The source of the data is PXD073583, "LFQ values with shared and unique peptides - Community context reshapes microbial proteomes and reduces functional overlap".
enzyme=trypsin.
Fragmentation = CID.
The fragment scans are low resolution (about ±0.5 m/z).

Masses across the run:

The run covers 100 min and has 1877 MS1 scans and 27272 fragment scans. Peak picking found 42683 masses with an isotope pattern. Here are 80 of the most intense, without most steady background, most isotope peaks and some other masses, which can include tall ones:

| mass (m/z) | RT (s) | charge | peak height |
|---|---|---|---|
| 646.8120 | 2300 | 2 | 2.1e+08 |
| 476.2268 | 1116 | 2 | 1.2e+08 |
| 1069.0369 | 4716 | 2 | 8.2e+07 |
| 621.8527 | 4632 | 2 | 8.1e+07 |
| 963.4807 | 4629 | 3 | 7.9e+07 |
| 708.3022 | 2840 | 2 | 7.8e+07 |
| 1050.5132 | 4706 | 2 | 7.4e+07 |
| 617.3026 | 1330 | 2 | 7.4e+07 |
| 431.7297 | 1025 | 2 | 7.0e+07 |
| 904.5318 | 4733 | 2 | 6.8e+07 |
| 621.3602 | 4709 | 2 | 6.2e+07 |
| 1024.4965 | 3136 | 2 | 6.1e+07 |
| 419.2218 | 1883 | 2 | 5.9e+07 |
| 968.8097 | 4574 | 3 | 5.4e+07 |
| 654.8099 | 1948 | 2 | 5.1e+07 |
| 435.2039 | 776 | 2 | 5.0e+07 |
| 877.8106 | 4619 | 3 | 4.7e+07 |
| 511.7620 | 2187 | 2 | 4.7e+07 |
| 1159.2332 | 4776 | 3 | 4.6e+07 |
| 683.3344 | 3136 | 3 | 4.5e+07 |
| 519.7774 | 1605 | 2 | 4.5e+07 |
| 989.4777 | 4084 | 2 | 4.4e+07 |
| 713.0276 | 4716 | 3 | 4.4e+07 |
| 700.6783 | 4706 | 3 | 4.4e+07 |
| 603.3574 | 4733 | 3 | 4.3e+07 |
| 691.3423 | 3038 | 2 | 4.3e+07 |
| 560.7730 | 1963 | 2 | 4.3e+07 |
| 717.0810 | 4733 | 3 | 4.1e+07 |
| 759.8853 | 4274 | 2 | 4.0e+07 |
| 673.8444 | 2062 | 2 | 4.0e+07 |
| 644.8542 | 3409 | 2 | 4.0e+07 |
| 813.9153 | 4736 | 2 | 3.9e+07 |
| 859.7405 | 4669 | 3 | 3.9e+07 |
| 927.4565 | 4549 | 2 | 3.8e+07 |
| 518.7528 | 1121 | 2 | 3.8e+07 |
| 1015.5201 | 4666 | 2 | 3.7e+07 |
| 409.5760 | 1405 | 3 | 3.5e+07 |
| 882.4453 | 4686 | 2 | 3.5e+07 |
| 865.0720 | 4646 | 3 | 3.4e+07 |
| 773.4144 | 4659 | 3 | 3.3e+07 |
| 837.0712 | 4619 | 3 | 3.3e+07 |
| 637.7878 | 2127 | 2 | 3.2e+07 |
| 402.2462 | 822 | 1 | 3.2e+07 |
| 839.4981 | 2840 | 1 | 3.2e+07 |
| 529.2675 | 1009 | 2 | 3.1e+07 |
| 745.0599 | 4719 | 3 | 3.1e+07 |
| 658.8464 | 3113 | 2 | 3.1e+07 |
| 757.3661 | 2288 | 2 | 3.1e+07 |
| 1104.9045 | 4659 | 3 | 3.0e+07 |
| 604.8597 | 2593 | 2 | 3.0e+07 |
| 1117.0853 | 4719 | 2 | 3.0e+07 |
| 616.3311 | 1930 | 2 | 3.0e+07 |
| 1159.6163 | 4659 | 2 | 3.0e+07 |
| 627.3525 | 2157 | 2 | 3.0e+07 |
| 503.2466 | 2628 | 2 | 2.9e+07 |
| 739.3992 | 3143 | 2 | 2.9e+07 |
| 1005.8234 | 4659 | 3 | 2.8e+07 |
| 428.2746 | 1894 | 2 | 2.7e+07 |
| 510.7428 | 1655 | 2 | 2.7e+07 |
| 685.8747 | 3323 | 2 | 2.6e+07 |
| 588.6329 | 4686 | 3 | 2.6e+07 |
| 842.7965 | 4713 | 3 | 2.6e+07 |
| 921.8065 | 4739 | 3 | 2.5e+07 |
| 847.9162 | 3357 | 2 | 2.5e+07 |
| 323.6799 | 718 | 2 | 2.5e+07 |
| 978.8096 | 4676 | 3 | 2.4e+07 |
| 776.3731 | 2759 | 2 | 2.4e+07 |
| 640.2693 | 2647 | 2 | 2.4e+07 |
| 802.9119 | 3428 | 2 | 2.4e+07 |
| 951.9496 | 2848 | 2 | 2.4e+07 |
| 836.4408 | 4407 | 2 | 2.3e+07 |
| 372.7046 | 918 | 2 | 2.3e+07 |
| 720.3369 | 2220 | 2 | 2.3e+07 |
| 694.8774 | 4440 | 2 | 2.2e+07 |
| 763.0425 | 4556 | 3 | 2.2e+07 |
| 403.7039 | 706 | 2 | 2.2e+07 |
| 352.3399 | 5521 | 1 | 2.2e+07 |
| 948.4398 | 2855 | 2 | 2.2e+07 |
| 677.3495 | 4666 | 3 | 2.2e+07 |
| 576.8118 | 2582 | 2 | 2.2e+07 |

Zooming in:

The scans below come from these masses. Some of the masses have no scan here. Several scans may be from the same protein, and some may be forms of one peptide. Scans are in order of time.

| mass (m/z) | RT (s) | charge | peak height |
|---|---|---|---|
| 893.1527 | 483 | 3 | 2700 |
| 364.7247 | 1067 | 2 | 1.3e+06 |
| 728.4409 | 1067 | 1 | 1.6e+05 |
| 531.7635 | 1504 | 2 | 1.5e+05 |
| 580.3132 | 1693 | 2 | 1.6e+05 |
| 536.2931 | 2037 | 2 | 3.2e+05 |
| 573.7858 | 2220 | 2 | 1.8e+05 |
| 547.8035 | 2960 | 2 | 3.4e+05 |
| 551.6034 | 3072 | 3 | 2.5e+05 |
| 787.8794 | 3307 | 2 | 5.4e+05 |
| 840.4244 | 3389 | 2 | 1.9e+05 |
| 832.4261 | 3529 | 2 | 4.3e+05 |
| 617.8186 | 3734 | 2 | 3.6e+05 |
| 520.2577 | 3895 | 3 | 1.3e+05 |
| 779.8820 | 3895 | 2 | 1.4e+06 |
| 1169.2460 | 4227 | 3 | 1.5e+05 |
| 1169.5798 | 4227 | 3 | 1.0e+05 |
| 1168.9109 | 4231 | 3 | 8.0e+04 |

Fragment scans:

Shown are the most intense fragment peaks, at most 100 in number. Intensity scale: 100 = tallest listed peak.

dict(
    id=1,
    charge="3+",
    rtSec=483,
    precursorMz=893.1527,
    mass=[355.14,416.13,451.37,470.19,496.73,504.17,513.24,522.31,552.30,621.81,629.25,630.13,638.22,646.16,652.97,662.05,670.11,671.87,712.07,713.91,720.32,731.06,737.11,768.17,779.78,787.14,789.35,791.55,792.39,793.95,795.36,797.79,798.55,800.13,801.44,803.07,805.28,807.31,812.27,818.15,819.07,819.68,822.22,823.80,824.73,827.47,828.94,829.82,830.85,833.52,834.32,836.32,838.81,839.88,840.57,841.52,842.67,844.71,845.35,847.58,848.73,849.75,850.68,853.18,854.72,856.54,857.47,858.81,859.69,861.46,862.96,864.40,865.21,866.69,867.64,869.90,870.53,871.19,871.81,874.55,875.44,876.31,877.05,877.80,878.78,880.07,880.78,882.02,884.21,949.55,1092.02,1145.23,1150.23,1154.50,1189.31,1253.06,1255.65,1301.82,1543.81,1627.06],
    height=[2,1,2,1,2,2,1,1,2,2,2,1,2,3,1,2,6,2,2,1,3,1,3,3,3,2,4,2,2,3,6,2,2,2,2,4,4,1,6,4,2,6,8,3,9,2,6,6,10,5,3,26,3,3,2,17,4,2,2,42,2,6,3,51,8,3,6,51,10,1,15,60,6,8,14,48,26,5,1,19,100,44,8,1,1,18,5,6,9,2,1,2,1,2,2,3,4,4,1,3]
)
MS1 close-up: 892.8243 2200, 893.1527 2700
Fragment assignments: -
Possible sequences: no confident match

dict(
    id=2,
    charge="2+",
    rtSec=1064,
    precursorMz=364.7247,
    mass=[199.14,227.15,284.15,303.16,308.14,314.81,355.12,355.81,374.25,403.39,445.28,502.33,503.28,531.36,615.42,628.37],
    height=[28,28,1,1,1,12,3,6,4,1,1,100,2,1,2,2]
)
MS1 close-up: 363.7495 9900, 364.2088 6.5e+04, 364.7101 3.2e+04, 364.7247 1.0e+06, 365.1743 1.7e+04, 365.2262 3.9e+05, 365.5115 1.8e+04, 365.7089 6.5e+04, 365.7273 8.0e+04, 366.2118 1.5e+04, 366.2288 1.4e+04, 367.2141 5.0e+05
Fragment assignments:
a2	199.14
b2	227.15
y2	303.16
b4	355.12
parent-H2O 2+	355.81
y3	374.25
y5	502.33
y5 13C	503.28
y6	615.42
Possible sequences: {"LIGAAQR": "very strong"}

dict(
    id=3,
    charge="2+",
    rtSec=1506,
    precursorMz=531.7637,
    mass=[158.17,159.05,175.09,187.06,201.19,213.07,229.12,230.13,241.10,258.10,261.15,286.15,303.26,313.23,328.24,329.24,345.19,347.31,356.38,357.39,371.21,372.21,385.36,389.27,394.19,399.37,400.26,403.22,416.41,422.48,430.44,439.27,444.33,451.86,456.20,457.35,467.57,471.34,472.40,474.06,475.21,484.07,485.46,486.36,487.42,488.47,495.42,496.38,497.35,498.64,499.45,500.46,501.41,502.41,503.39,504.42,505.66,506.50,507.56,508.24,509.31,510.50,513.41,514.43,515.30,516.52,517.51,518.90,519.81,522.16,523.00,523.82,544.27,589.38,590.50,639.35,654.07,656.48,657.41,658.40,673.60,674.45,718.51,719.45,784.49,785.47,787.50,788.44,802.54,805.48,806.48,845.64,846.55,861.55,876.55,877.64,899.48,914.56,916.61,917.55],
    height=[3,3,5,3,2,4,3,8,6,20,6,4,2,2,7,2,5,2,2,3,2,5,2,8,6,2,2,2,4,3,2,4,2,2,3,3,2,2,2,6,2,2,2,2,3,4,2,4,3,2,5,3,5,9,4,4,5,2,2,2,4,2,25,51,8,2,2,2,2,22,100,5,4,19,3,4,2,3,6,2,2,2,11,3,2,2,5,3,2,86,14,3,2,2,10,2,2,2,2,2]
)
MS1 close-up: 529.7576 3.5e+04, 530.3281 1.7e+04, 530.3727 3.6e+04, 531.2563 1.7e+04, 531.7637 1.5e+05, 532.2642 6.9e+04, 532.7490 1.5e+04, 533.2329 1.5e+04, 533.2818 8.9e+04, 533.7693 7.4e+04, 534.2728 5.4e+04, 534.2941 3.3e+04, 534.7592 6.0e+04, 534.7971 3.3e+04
Fragment assignments:
a2	230.13
b2	258.10
y2	261.15
b3	345.19
y3-H2O	371.21
y3-NH3	372.21
y3	389.27
b4-H2O	456.20
y4	502.41
parent-H2O 2+	523.00
y5	589.38
y5 13C	590.50
y6	718.51
y6 13C	719.45
b7-H2O	784.49
y7-H2O	787.50
b7	802.54
y7	805.48
y7 13C	806.48
y8	876.55
y8 13C	877.64
b8-NH3	899.48
Possible sequences: {"WASESIQNK": "very strong"}

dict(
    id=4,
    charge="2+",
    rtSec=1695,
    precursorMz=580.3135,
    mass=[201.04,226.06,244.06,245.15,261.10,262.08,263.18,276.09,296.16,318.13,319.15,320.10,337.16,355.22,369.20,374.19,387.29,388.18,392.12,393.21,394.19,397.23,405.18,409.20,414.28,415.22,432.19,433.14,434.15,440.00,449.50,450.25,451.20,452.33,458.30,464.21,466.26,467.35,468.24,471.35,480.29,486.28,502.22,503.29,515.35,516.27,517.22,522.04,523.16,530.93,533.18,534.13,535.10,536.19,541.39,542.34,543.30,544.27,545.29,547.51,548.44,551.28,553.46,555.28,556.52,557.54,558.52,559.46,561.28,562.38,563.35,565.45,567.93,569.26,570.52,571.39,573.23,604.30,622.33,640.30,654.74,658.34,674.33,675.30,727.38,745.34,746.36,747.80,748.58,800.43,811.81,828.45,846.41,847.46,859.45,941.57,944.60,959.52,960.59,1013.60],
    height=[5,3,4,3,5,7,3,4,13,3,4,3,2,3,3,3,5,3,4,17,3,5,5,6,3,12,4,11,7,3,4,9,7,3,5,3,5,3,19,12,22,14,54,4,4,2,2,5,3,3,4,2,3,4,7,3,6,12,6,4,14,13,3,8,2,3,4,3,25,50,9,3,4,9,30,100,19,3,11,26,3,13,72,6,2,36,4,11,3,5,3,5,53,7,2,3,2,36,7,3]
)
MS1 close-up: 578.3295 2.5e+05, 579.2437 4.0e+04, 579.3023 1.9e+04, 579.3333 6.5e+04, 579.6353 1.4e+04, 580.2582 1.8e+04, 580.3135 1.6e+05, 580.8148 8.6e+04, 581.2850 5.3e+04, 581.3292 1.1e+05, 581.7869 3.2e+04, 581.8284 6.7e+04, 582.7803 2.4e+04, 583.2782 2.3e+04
Fragment assignments:
b2	201.04
y2	276.09
b3-H2O	296.16
b4-H2O	397.23
y3	405.18
b4	415.22
b5-H2O	468.24
y9-H2O 2+	471.35
y9 2+	480.29
b5	486.28
y4	502.22
y4 13C	503.29
y5-H2O	555.28
b6-H2O	569.26
parent-H2O 2+	571.39
y5	573.23
b7-H2O	640.30
b7	658.34
y6	674.33
y6 13C	675.30
y7	745.34
y7 13C	746.36
y8-H2O	828.45
y8	846.41
y8 13C	847.46
y9	959.52
y9 13C	960.59
Possible sequences: {"VTITATAPEEK": "very strong"}

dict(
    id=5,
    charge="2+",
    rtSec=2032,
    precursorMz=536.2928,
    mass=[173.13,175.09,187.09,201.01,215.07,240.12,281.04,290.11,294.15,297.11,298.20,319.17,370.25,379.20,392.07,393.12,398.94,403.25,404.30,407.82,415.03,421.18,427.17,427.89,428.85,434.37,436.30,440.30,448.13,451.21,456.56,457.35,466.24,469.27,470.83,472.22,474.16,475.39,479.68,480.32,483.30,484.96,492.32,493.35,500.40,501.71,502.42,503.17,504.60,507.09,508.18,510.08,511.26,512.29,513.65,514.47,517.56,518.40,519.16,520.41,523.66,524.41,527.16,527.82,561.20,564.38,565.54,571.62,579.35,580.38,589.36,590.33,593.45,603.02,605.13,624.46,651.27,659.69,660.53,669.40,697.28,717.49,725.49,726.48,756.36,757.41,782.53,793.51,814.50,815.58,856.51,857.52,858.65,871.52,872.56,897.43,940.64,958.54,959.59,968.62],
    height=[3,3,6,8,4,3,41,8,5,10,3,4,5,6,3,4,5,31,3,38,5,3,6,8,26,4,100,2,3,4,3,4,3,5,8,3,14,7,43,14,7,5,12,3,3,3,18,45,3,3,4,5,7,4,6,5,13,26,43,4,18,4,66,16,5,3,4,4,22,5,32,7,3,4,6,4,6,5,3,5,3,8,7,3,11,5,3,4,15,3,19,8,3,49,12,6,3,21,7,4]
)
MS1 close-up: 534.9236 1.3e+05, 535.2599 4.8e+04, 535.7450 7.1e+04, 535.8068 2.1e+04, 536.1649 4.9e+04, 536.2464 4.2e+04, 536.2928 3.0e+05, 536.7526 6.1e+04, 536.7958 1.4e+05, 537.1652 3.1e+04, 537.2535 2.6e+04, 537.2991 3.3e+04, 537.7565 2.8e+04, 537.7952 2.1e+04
Fragment assignments:
a2	173.13
y1	175.09
b3-H2O	240.12
y2	290.11
y3	403.25
y3 13C	404.30
y7 2+	407.82
y8 2+	436.30
b5-NH3	466.24
y9 2+	479.68
b5	483.30
y4	502.42
parent-H2O 2+	527.16
y5	589.36
y5 13C	590.33
b7	669.40
y6	717.49
b8	782.53
y7	814.50
y7 13C	815.58
y8	871.52
y8 13C	872.56
b9	897.43
y9	958.54
y9 13C	959.59
Possible sequences: {"ISGPQSVIDR": "very strong"}

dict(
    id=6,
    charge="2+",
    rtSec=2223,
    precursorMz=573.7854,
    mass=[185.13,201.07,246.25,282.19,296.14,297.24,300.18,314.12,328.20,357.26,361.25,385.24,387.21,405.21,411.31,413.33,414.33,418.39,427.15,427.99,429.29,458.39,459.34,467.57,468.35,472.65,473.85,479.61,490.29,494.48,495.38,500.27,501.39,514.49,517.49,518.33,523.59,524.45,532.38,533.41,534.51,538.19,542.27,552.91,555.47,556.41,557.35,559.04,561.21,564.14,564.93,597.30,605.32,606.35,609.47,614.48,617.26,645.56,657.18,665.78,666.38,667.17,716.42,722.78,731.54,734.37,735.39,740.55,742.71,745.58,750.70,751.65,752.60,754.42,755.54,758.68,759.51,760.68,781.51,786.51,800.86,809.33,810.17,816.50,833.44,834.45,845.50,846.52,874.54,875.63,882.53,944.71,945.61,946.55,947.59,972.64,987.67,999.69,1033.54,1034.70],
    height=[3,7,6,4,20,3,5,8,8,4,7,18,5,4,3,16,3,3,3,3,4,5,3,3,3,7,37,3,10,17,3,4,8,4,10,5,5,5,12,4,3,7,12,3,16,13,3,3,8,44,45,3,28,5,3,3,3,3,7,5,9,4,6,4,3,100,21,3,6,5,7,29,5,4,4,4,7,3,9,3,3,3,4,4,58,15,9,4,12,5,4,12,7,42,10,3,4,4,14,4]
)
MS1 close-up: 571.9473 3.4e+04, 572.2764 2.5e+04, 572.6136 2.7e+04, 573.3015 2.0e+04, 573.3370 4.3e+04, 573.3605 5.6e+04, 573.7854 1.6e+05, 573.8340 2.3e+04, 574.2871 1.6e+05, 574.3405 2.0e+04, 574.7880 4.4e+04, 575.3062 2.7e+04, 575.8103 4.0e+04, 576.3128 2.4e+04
Fragment assignments:
b3-H2O	296.14
b3	314.12
y3	361.25
a4	385.24
b4	413.33
b4 13C	414.33
y8 2+	473.85
y4	490.29
y9 2+	517.49
b5	542.27
parent-H2O 2+	564.93
y5	605.32
y5 13C	606.35
y6-H2O	716.42
y6	734.37
y6 13C	735.39
b7	786.51
y7	833.44
y7 13C	834.45
y8	946.55
y8 13C	947.59
b9	972.64
y9	1033.54
y9 13C	1034.70
Possible sequences: {"ISLVEDEGER": "very strong"}

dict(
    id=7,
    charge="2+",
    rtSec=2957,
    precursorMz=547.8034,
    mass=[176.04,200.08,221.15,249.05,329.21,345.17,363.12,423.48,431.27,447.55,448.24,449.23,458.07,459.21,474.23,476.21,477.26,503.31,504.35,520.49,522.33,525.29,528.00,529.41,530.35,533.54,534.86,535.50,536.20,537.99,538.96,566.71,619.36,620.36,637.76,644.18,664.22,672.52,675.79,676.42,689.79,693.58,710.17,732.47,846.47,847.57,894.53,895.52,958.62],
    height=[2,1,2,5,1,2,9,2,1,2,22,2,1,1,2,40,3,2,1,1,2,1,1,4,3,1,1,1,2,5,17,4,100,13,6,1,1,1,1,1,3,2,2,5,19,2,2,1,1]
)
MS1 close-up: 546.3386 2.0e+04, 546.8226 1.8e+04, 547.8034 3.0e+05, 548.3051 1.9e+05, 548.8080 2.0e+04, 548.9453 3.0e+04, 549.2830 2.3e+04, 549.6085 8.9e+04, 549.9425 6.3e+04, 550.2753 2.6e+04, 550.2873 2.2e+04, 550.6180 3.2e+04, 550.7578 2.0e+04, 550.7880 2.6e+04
Fragment assignments:
a2	221.15
b2	249.05
b3-H2O	345.17
b3	363.12
a4	448.24
b4	476.21
b4 13C	477.26
parent-H2O 2+	538.96
y5	619.36
y5 13C	620.36
y6	732.47
y7	846.47
y7 13C	847.57
Possible sequences: {"FTNIPVTFR": "very strong"}

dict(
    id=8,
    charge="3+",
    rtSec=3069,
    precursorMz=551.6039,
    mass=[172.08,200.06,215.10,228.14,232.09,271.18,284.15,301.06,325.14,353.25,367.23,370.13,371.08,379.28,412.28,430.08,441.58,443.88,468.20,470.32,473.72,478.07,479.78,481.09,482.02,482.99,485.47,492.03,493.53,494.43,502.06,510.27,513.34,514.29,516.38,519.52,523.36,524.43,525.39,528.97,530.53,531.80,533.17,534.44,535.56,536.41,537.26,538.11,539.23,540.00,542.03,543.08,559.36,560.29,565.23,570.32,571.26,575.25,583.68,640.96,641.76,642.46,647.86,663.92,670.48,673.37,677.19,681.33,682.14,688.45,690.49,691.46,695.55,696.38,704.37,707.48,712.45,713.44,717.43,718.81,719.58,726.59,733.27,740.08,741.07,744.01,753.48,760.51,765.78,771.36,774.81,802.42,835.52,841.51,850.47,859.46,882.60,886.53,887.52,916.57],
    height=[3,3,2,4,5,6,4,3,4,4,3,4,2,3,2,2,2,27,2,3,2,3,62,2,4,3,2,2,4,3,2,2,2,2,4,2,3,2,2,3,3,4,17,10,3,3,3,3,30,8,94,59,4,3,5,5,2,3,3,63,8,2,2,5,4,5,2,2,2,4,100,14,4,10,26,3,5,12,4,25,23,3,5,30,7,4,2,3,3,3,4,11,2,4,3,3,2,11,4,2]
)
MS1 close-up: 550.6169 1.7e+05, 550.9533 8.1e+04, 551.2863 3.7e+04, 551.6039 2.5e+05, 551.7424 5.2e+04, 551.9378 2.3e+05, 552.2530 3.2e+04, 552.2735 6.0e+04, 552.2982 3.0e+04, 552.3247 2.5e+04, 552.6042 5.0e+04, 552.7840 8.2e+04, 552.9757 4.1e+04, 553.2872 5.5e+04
Fragment assignments: -
Possible sequences: unassigned

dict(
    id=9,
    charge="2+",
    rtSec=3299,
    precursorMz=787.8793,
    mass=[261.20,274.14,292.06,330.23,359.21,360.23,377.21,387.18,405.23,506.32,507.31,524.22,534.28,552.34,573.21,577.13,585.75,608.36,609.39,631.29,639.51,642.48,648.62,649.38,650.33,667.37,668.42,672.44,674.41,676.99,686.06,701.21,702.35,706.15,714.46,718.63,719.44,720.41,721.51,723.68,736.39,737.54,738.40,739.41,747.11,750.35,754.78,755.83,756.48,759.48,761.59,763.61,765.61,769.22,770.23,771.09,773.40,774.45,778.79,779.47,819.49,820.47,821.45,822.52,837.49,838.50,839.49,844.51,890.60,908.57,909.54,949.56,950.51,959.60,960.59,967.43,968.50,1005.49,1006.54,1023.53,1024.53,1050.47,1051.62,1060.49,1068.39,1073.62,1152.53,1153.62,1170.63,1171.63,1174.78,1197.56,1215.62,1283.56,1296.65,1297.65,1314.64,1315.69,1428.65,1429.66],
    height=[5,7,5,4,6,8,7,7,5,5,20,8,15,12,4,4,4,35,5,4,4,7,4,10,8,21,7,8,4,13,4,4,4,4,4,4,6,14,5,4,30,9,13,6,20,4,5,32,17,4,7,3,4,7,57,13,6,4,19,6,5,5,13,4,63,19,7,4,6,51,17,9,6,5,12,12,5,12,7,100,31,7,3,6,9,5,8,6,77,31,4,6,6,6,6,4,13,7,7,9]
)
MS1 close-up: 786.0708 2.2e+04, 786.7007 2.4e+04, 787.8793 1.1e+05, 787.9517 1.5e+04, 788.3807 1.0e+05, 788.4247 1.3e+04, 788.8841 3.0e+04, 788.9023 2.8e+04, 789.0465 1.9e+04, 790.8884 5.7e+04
Fragment assignments:
y2	261.20
b3-H2O	274.14
y3	360.23
a4	377.21
b4-H2O	387.18
b4	405.23
y4	507.31
b5-H2O	534.28
b5	552.34
y5	608.36
y5 13C	609.39
b6-H2O	649.38
b6	667.37
b6 13C	668.42
y12-H2O 2+	676.99
y13 2+	714.46
y6-NH3	719.44
b7-H2O	720.41
b7-H2O 13C	721.51
y6	736.39
y6 13C	737.54
b7	738.40
b7 13C	739.41
parent-H2O 2+	778.79
y7-H2O	819.49
b8-H2O	821.45
b8-H2O 13C	822.52
y7	837.49
y7 13C	838.50
b8	839.49
y8	908.57
y8 13C	909.54
b9-H2O	949.56
b9	967.43
b9 13C	968.50
y9-H2O	1005.49
y9	1023.53
y9 13C	1024.53
b10-H2O	1050.47
y10-H2O	1152.53
y10	1170.63
y10 13C	1171.63
b11-H2O	1197.56
b11	1215.62
b12-H2O	1296.65
b12	1314.64
b12 13C	1315.69
b13	1428.65
Possible sequences: {"FGSLFDATQTM[+15.9949]VNK": "very strong"}

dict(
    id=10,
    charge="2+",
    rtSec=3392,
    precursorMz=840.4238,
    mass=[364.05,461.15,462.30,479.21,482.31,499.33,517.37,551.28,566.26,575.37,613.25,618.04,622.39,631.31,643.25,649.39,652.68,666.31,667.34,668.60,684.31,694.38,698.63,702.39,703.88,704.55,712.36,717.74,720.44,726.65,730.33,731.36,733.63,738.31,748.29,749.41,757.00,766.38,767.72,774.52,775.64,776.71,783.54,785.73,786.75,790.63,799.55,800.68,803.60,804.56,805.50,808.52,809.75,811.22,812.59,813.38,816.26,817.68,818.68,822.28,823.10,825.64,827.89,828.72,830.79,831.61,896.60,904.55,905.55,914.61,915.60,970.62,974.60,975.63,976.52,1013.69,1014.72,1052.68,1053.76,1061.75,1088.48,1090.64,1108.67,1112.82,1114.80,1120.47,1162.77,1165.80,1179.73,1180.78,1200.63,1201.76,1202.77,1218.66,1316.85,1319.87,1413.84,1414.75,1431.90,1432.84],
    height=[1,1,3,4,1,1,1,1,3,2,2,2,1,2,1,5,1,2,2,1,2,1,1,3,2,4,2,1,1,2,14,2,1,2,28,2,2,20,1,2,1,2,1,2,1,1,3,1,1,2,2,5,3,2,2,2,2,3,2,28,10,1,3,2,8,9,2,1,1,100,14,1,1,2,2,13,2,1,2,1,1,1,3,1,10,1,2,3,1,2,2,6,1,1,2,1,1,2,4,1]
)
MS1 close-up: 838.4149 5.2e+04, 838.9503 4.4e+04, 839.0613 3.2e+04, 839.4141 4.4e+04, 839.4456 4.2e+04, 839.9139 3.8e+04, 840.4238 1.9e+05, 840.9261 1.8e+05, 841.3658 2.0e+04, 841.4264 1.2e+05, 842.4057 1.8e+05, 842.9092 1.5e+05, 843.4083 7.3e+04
Fragment assignments:
y4	462.30
b4	479.21
b5	566.26
y5	575.37
b6-H2O	649.39
b6	667.34
y6	704.55
a7	738.31
b7-H2O	748.29
b7-H2O 13C	749.41
b7	766.38
y7-H2O	799.55
y7-H2O 13C	800.68
y7	817.68
y7 13C	818.68
parent-H2O 2+	831.61
y8	914.61
y8 13C	915.60
b9	976.52
y9	1013.69
y9 13C	1014.72
y10	1114.80
y11	1201.76
y11 13C	1202.77
y12	1316.85
y13	1431.90
Possible sequences: {"M[+15.9949]TDDSTVPIEITITK": "very strong"}

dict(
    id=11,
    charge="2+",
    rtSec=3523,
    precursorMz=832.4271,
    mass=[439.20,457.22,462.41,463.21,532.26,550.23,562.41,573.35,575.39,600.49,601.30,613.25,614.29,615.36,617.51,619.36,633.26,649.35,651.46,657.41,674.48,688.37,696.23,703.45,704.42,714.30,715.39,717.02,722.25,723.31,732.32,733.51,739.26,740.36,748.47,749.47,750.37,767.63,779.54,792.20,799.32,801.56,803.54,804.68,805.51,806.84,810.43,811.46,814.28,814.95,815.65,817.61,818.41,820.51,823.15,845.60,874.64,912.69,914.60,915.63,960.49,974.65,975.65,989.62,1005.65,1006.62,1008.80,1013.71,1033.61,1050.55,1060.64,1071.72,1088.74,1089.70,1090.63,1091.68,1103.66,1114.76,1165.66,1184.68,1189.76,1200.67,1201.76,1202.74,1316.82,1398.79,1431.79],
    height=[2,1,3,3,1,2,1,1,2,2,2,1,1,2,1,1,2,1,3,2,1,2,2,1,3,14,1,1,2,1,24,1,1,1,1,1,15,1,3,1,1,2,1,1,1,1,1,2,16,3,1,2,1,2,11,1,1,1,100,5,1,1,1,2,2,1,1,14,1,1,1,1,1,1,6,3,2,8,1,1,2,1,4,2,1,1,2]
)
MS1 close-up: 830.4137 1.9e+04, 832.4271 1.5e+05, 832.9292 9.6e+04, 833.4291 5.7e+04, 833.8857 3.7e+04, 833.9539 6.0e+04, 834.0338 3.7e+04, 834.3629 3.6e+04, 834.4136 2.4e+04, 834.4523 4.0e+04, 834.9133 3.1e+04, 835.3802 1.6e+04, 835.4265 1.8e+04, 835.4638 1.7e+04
Compared with scan 10, the neutral mass is about 15.99 Da lighter. Recurring here: scan 10's y4, y5, y6, y8, y9, y10, y11 and y13. Shifted by that mass: that scan's b4 to 463.21, b5 to 550.23, b6 to 651.46, b7 to 750.37.
Fragment assignments:
y4	462.41
b4	463.21
b5	550.23
y5	575.39
b6-H2O	633.26
b6	651.46
y6	704.42
b7-H2O	732.32
b7-H2O 13C	733.51
b7	750.37
parent-H2O 2+	823.15
y8	914.60
y8 13C	915.63
y9	1013.71
y10	1114.76
y11	1201.76
y11 13C	1202.74
y13	1431.79
Possible sequences: {"MTDDSTVPIEITITK": "very strong"}

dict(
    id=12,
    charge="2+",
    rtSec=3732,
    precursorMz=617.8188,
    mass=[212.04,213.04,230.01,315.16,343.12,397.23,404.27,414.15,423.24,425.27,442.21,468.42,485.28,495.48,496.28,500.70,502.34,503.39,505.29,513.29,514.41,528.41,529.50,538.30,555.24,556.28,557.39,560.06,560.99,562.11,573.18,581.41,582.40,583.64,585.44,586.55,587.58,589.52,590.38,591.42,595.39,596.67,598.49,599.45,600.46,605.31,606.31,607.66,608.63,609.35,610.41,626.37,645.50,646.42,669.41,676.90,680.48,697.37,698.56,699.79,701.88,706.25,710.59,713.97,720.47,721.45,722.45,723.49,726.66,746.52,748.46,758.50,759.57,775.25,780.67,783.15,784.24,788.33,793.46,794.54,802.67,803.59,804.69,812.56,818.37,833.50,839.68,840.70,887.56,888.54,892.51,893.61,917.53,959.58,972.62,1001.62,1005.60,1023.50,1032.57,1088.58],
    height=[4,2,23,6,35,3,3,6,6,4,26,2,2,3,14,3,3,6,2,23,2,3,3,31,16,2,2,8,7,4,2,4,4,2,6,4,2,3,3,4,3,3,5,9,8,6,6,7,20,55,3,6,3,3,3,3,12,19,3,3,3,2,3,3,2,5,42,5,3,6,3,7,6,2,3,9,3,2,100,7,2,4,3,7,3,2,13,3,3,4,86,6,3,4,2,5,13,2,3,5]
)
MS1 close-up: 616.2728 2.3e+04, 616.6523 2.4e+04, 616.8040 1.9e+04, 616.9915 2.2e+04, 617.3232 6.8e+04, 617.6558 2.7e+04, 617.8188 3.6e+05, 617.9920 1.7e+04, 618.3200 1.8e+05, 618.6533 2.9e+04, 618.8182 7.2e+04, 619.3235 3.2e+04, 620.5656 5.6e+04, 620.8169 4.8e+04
Fragment assignments:
b2-H2O	212.04
b2	230.01
a3	315.16
b3	343.12
y3	423.24
b4-NH3	425.27
b4	442.21
b5-NH3	496.28
b5	513.29
b5 13C	514.41
y4	538.30
parent-H2O 2+	608.63
y5	609.35
y5 13C	610.41
b6	626.37
b7-NH3	680.48
b7	697.37
b7 13C	698.56
y6	722.45
y6 13C	723.49
y7	793.46
y8	892.51
y8 13C	893.61
b9	959.58
y9	1005.60
b10	1088.58
Possible sequences: {"DNIVAIADFEK": "very strong"}

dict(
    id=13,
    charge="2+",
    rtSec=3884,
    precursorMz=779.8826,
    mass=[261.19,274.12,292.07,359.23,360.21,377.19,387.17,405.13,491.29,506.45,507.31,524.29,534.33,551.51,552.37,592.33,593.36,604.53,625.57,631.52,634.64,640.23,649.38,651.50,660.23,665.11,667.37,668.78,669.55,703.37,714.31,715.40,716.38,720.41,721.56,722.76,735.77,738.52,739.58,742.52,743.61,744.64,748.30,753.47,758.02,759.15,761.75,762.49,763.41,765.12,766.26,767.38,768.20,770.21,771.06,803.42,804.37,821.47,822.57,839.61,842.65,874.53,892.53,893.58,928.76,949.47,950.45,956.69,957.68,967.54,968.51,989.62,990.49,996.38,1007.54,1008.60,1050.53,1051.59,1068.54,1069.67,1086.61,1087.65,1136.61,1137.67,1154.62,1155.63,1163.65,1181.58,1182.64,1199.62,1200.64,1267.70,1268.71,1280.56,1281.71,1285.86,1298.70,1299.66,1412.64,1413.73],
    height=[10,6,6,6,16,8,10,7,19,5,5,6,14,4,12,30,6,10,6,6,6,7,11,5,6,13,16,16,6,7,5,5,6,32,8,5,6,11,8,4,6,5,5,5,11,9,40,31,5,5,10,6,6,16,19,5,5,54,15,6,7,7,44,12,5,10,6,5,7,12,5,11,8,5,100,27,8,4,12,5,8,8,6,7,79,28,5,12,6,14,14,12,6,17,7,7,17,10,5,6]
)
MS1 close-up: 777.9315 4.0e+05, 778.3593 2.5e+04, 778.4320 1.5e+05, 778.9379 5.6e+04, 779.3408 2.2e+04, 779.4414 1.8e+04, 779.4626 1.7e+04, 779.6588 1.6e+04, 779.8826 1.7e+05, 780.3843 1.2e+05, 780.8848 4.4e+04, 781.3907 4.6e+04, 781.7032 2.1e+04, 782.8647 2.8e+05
Compared with scan 9, this peptide measures about 15.99 Da lighter. Recurring here: that scan's b5, b6, b7, b9, y2 and y3. Moved by the same mass: that scan's b11 to 1199.62, b12 to 1298.70, b13 to 1412.64, y4 to 491.29, y5 to 592.33.
Fragment assignments:
y2	261.19
b3-H2O	274.12
y3	360.21
a4	377.19
b4-H2O	387.17
y4	491.29
a5	524.29
b5-H2O	534.33
b5	552.37
y5	592.33
y5 13C	593.36
b6-H2O	649.38
b6	667.37
y6-NH3	703.37
y6	720.41
y6 13C	721.56
b7	738.52
parent-H2O 2+	771.06
y7-H2O	803.42
y7-NH3	804.37
y7	821.47
y7 13C	822.57
y8-H2O	874.53
y8	892.53
y8 13C	893.58
b9-H2O	949.47
b9	967.54
b9 13C	968.51
y9-H2O	989.62
y9	1007.54
y9 13C	1008.60
b10-H2O	1050.53
b10	1068.54
b10 13C	1069.67
y10-H2O	1136.61
y10-NH3	1137.67
y10	1154.62
y10 13C	1155.63
b11-H2O	1181.58
b11	1199.62
y11	1267.70
y11 13C	1268.71
b12-H2O	1280.56
b12	1298.70
b12 13C	1299.66
b13	1412.64
Possible sequences: {"FGSLFDATQTMVNK": "very strong"}

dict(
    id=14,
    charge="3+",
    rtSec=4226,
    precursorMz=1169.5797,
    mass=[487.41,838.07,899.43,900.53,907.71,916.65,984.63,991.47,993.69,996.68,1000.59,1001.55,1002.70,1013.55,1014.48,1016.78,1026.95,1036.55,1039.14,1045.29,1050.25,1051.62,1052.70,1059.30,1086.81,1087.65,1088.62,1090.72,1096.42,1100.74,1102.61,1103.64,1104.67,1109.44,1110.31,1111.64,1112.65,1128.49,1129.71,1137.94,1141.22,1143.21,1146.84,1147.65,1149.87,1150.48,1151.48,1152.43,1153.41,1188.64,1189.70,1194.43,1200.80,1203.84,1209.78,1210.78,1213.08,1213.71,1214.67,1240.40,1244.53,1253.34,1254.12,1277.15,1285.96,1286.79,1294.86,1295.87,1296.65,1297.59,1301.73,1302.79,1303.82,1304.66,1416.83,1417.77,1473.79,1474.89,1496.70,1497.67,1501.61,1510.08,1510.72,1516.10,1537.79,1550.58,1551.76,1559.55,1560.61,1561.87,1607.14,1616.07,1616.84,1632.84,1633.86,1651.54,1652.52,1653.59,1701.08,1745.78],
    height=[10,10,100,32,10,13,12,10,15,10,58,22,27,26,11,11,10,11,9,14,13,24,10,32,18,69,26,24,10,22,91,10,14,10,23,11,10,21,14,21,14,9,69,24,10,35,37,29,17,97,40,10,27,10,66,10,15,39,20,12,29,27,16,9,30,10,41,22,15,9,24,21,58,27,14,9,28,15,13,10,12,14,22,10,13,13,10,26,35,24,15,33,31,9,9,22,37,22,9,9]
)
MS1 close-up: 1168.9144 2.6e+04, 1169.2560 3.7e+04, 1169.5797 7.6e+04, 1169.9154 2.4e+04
Fragment assignments:
y5	487.41
y9	899.43
y9 13C	900.53
b17 2+	916.65
y10	1000.59
y10 13C	1001.55
b19 2+	1016.78
b20 2+	1045.29
y11	1087.65
y11 13C	1088.62
b21 2+	1102.61
y23 2+	1146.84
y12	1188.64
y12 13C	1189.70
b23 2+	1209.78
b11	1213.71
b11 13C	1214.67
b24 2+	1253.34
b25-H2O 2+	1294.86
y13	1301.73
y13 13C	1302.79
b25 2+	1303.82
y14	1416.83
y14 13C	1417.77
y15	1473.79
y15 13C	1474.89
b14	1496.70
b14 13C	1497.67
b30 2+	1559.55
b31 2+	1616.07
b32 2+	1651.54
y32 2+	1652.52
Possible sequences: {"TVPINYHTTGEPADGFMLSGDITSTPDTVVIAGK picked at isotope +2": "very strong"}

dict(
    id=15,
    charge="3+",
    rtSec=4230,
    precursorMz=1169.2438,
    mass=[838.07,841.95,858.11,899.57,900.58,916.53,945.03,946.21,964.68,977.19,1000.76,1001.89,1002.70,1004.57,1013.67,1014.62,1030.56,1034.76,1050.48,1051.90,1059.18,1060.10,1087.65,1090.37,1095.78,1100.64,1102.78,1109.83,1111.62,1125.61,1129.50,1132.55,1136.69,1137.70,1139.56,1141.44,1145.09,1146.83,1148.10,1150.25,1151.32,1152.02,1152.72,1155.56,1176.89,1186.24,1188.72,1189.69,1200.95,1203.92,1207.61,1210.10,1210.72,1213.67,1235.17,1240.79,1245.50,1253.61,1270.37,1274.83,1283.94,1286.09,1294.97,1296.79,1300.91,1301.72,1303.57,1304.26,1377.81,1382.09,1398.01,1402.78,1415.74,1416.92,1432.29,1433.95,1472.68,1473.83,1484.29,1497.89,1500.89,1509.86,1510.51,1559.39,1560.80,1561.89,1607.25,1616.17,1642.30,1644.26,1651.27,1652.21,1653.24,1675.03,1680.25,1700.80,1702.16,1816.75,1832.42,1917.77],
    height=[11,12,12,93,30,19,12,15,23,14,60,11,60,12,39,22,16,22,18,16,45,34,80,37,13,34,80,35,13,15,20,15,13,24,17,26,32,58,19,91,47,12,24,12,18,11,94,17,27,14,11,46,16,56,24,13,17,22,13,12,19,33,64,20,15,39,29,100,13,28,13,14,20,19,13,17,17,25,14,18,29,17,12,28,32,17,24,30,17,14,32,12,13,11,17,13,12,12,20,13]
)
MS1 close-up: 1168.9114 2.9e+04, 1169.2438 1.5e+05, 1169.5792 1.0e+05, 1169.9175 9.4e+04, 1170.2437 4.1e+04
Fragment assignments:
y9	899.57
y9 13C	900.58
b17 2+	916.53
y10	1000.76
y10 13C	1001.89
y11	1087.65
b21 2+	1102.78
y23 2+	1146.83
b22-H2O 2+	1150.25
y12	1188.72
y12 13C	1189.69
b11	1213.67
y13	1301.72
b25 2+	1303.57
y15	1473.83
b29-H2O 2+	1500.89
b29 2+	1509.86
b30 2+	1559.39
y16	1560.80
y16 13C	1561.89
b31 2+	1616.17
b32 2+	1651.27
b16	1700.80
Possible sequences: {"TVPINYHTTGEPADGFMLSGDITSTPDTVVIAGK picked at isotope +1": "weak", "TVPIN[+0.9840]YHTTGEPADGFMLSGDITSTPDTVVIAGK": "very weak"}
A deamidated peptide is hard to tell from a heavier isotope of the unmodified one.

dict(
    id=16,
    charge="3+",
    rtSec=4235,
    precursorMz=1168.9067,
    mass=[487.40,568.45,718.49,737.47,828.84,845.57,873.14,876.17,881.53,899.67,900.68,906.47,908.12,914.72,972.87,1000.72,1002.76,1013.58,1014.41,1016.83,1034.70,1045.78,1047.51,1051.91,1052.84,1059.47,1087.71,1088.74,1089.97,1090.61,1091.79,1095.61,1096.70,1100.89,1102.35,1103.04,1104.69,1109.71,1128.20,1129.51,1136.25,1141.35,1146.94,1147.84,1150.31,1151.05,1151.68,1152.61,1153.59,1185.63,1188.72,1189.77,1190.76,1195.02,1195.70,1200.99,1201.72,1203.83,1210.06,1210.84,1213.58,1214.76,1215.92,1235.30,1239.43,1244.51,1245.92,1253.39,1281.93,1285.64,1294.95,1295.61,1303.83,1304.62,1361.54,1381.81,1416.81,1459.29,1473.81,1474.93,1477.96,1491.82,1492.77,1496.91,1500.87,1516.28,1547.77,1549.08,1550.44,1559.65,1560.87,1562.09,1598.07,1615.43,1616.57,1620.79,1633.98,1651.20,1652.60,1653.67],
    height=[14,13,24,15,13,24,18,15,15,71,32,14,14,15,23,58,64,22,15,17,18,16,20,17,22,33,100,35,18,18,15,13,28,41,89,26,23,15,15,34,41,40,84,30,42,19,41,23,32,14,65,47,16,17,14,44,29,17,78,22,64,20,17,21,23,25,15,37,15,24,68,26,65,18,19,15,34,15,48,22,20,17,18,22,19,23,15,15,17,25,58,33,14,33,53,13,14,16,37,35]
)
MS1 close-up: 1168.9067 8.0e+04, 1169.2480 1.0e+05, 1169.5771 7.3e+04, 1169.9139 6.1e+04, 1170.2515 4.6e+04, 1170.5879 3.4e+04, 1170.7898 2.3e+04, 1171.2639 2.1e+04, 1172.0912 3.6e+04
Fragment assignments:
y5	487.40
y6-H2O	568.45
y15 2+	737.47
y9-H2O	881.53
y9	899.67
y9 13C	900.68
y10	1000.72
b19 2+	1016.83
y11	1087.71
y11 13C	1088.74
y32 3+ or b21 2+	1102.35
y23 2+	1146.94
a11	1185.63
y12	1188.72
y12 13C	1189.77
b23 2+	1210.06
b11	1213.58
b11 13C	1214.76
b24 2+	1253.39
b25 2+	1303.83
b13	1381.81
y14	1416.81
y15	1473.81
y15 13C	1474.93
b29-H2O 2+	1500.87
y30 2+	1547.77
b30-H2O 2+	1550.44
b30 2+	1559.65
y16	1560.87
Possible sequences: {"TVPINYHTTGEPADGFMLSGDITSTPDTVVIAGK": "very strong"}

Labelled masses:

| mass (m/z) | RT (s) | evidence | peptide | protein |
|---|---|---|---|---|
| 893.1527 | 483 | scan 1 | unknown | - |
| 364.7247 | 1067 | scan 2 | LIGAAQR | Glyceraldehyde-3-phosphate dehydrogenase (A0A1M6EF42) |
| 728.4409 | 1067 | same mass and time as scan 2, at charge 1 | LIGAAQR | Glyceraldehyde-3-phosphate dehydrogenase (A0A1M6EF42) |
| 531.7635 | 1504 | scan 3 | WASESIQNK | AAA domain-containing protein (A0A1M6CH14) |
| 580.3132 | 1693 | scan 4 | VTITATAPEEK | YbbR domain-containing protein (A0A1M5Z917) |
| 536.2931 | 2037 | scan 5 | ISGPQSVIDR | YbbR domain-containing protein (A0A1M5Z917) |
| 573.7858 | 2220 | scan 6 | ISLVEDEGER | AAA domain-containing protein (A0A1M6CH14) |
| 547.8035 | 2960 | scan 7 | FTNIPVTFR | YbbR domain-containing protein (A0A1M5Z917) |
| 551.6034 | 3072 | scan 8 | unknown | - |
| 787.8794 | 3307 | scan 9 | FGSLFDATQTM[+15.9949]VNK | Glyceraldehyde-3-phosphate dehydrogenase (A0A1M6EF42) |
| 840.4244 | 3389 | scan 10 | M[+15.9949]TDDSTVPIEITITK | YbbR domain-containing protein (A0A1M5Z917) |
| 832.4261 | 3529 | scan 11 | MTDDSTVPIEITITK | YbbR domain-containing protein (A0A1M5Z917) |
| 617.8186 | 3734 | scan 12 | DNIVAIADFEK | YbbR domain-containing protein (A0A1M5Z917) |
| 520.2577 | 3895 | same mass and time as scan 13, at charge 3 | FGSLFDATQTMVNK | Glyceraldehyde-3-phosphate dehydrogenase (A0A1M6EF42) |
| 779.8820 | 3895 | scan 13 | FGSLFDATQTMVNK | Glyceraldehyde-3-phosphate dehydrogenase (A0A1M6EF42) |
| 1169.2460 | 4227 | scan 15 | TVPINYHTTGEPADGFMLSGDITSTPDTVVIAGK picked at isotope +1 (uncertain) | YbbR domain-containing protein (A0A1M5Z917), if the peptide is right |
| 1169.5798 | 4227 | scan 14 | TVPINYHTTGEPADGFMLSGDITSTPDTVVIAGK picked at isotope +2 | YbbR domain-containing protein (A0A1M5Z917) |
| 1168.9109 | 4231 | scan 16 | TVPINYHTTGEPADGFMLSGDITSTPDTVVIAGK | YbbR domain-containing protein (A0A1M5Z917) |

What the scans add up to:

- Scans 2, 9 and 13: 2 peptides of Glyceraldehyde-3-phosphate dehydrogenase (SAMN02745229_03712, A0A1M6EF42, Butyrivibrio fibrisolvens). These scans cover residues 235-241 and 295-308 of its 343 residues.
- Scans 3 and 6: 2 peptides of AAA domain-containing protein (SAMN02745229_03347, A0A1M6CH14, Butyrivibrio fibrisolvens). These scans cover residues 21-30 and 178-186 of its 497 residues.
- Scans 4, 5, 7, 10, 11, 12, 14 and 16: 6 peptides of YbbR domain-containing protein (SAMN02745229_02048, A0A1M5Z917, Butyrivibrio fibrisolvens). These scans cover residues 40-48, 87-112, 167-176, 232-265 and 421-431 of its 438 residues. Scan 15 may belong here too.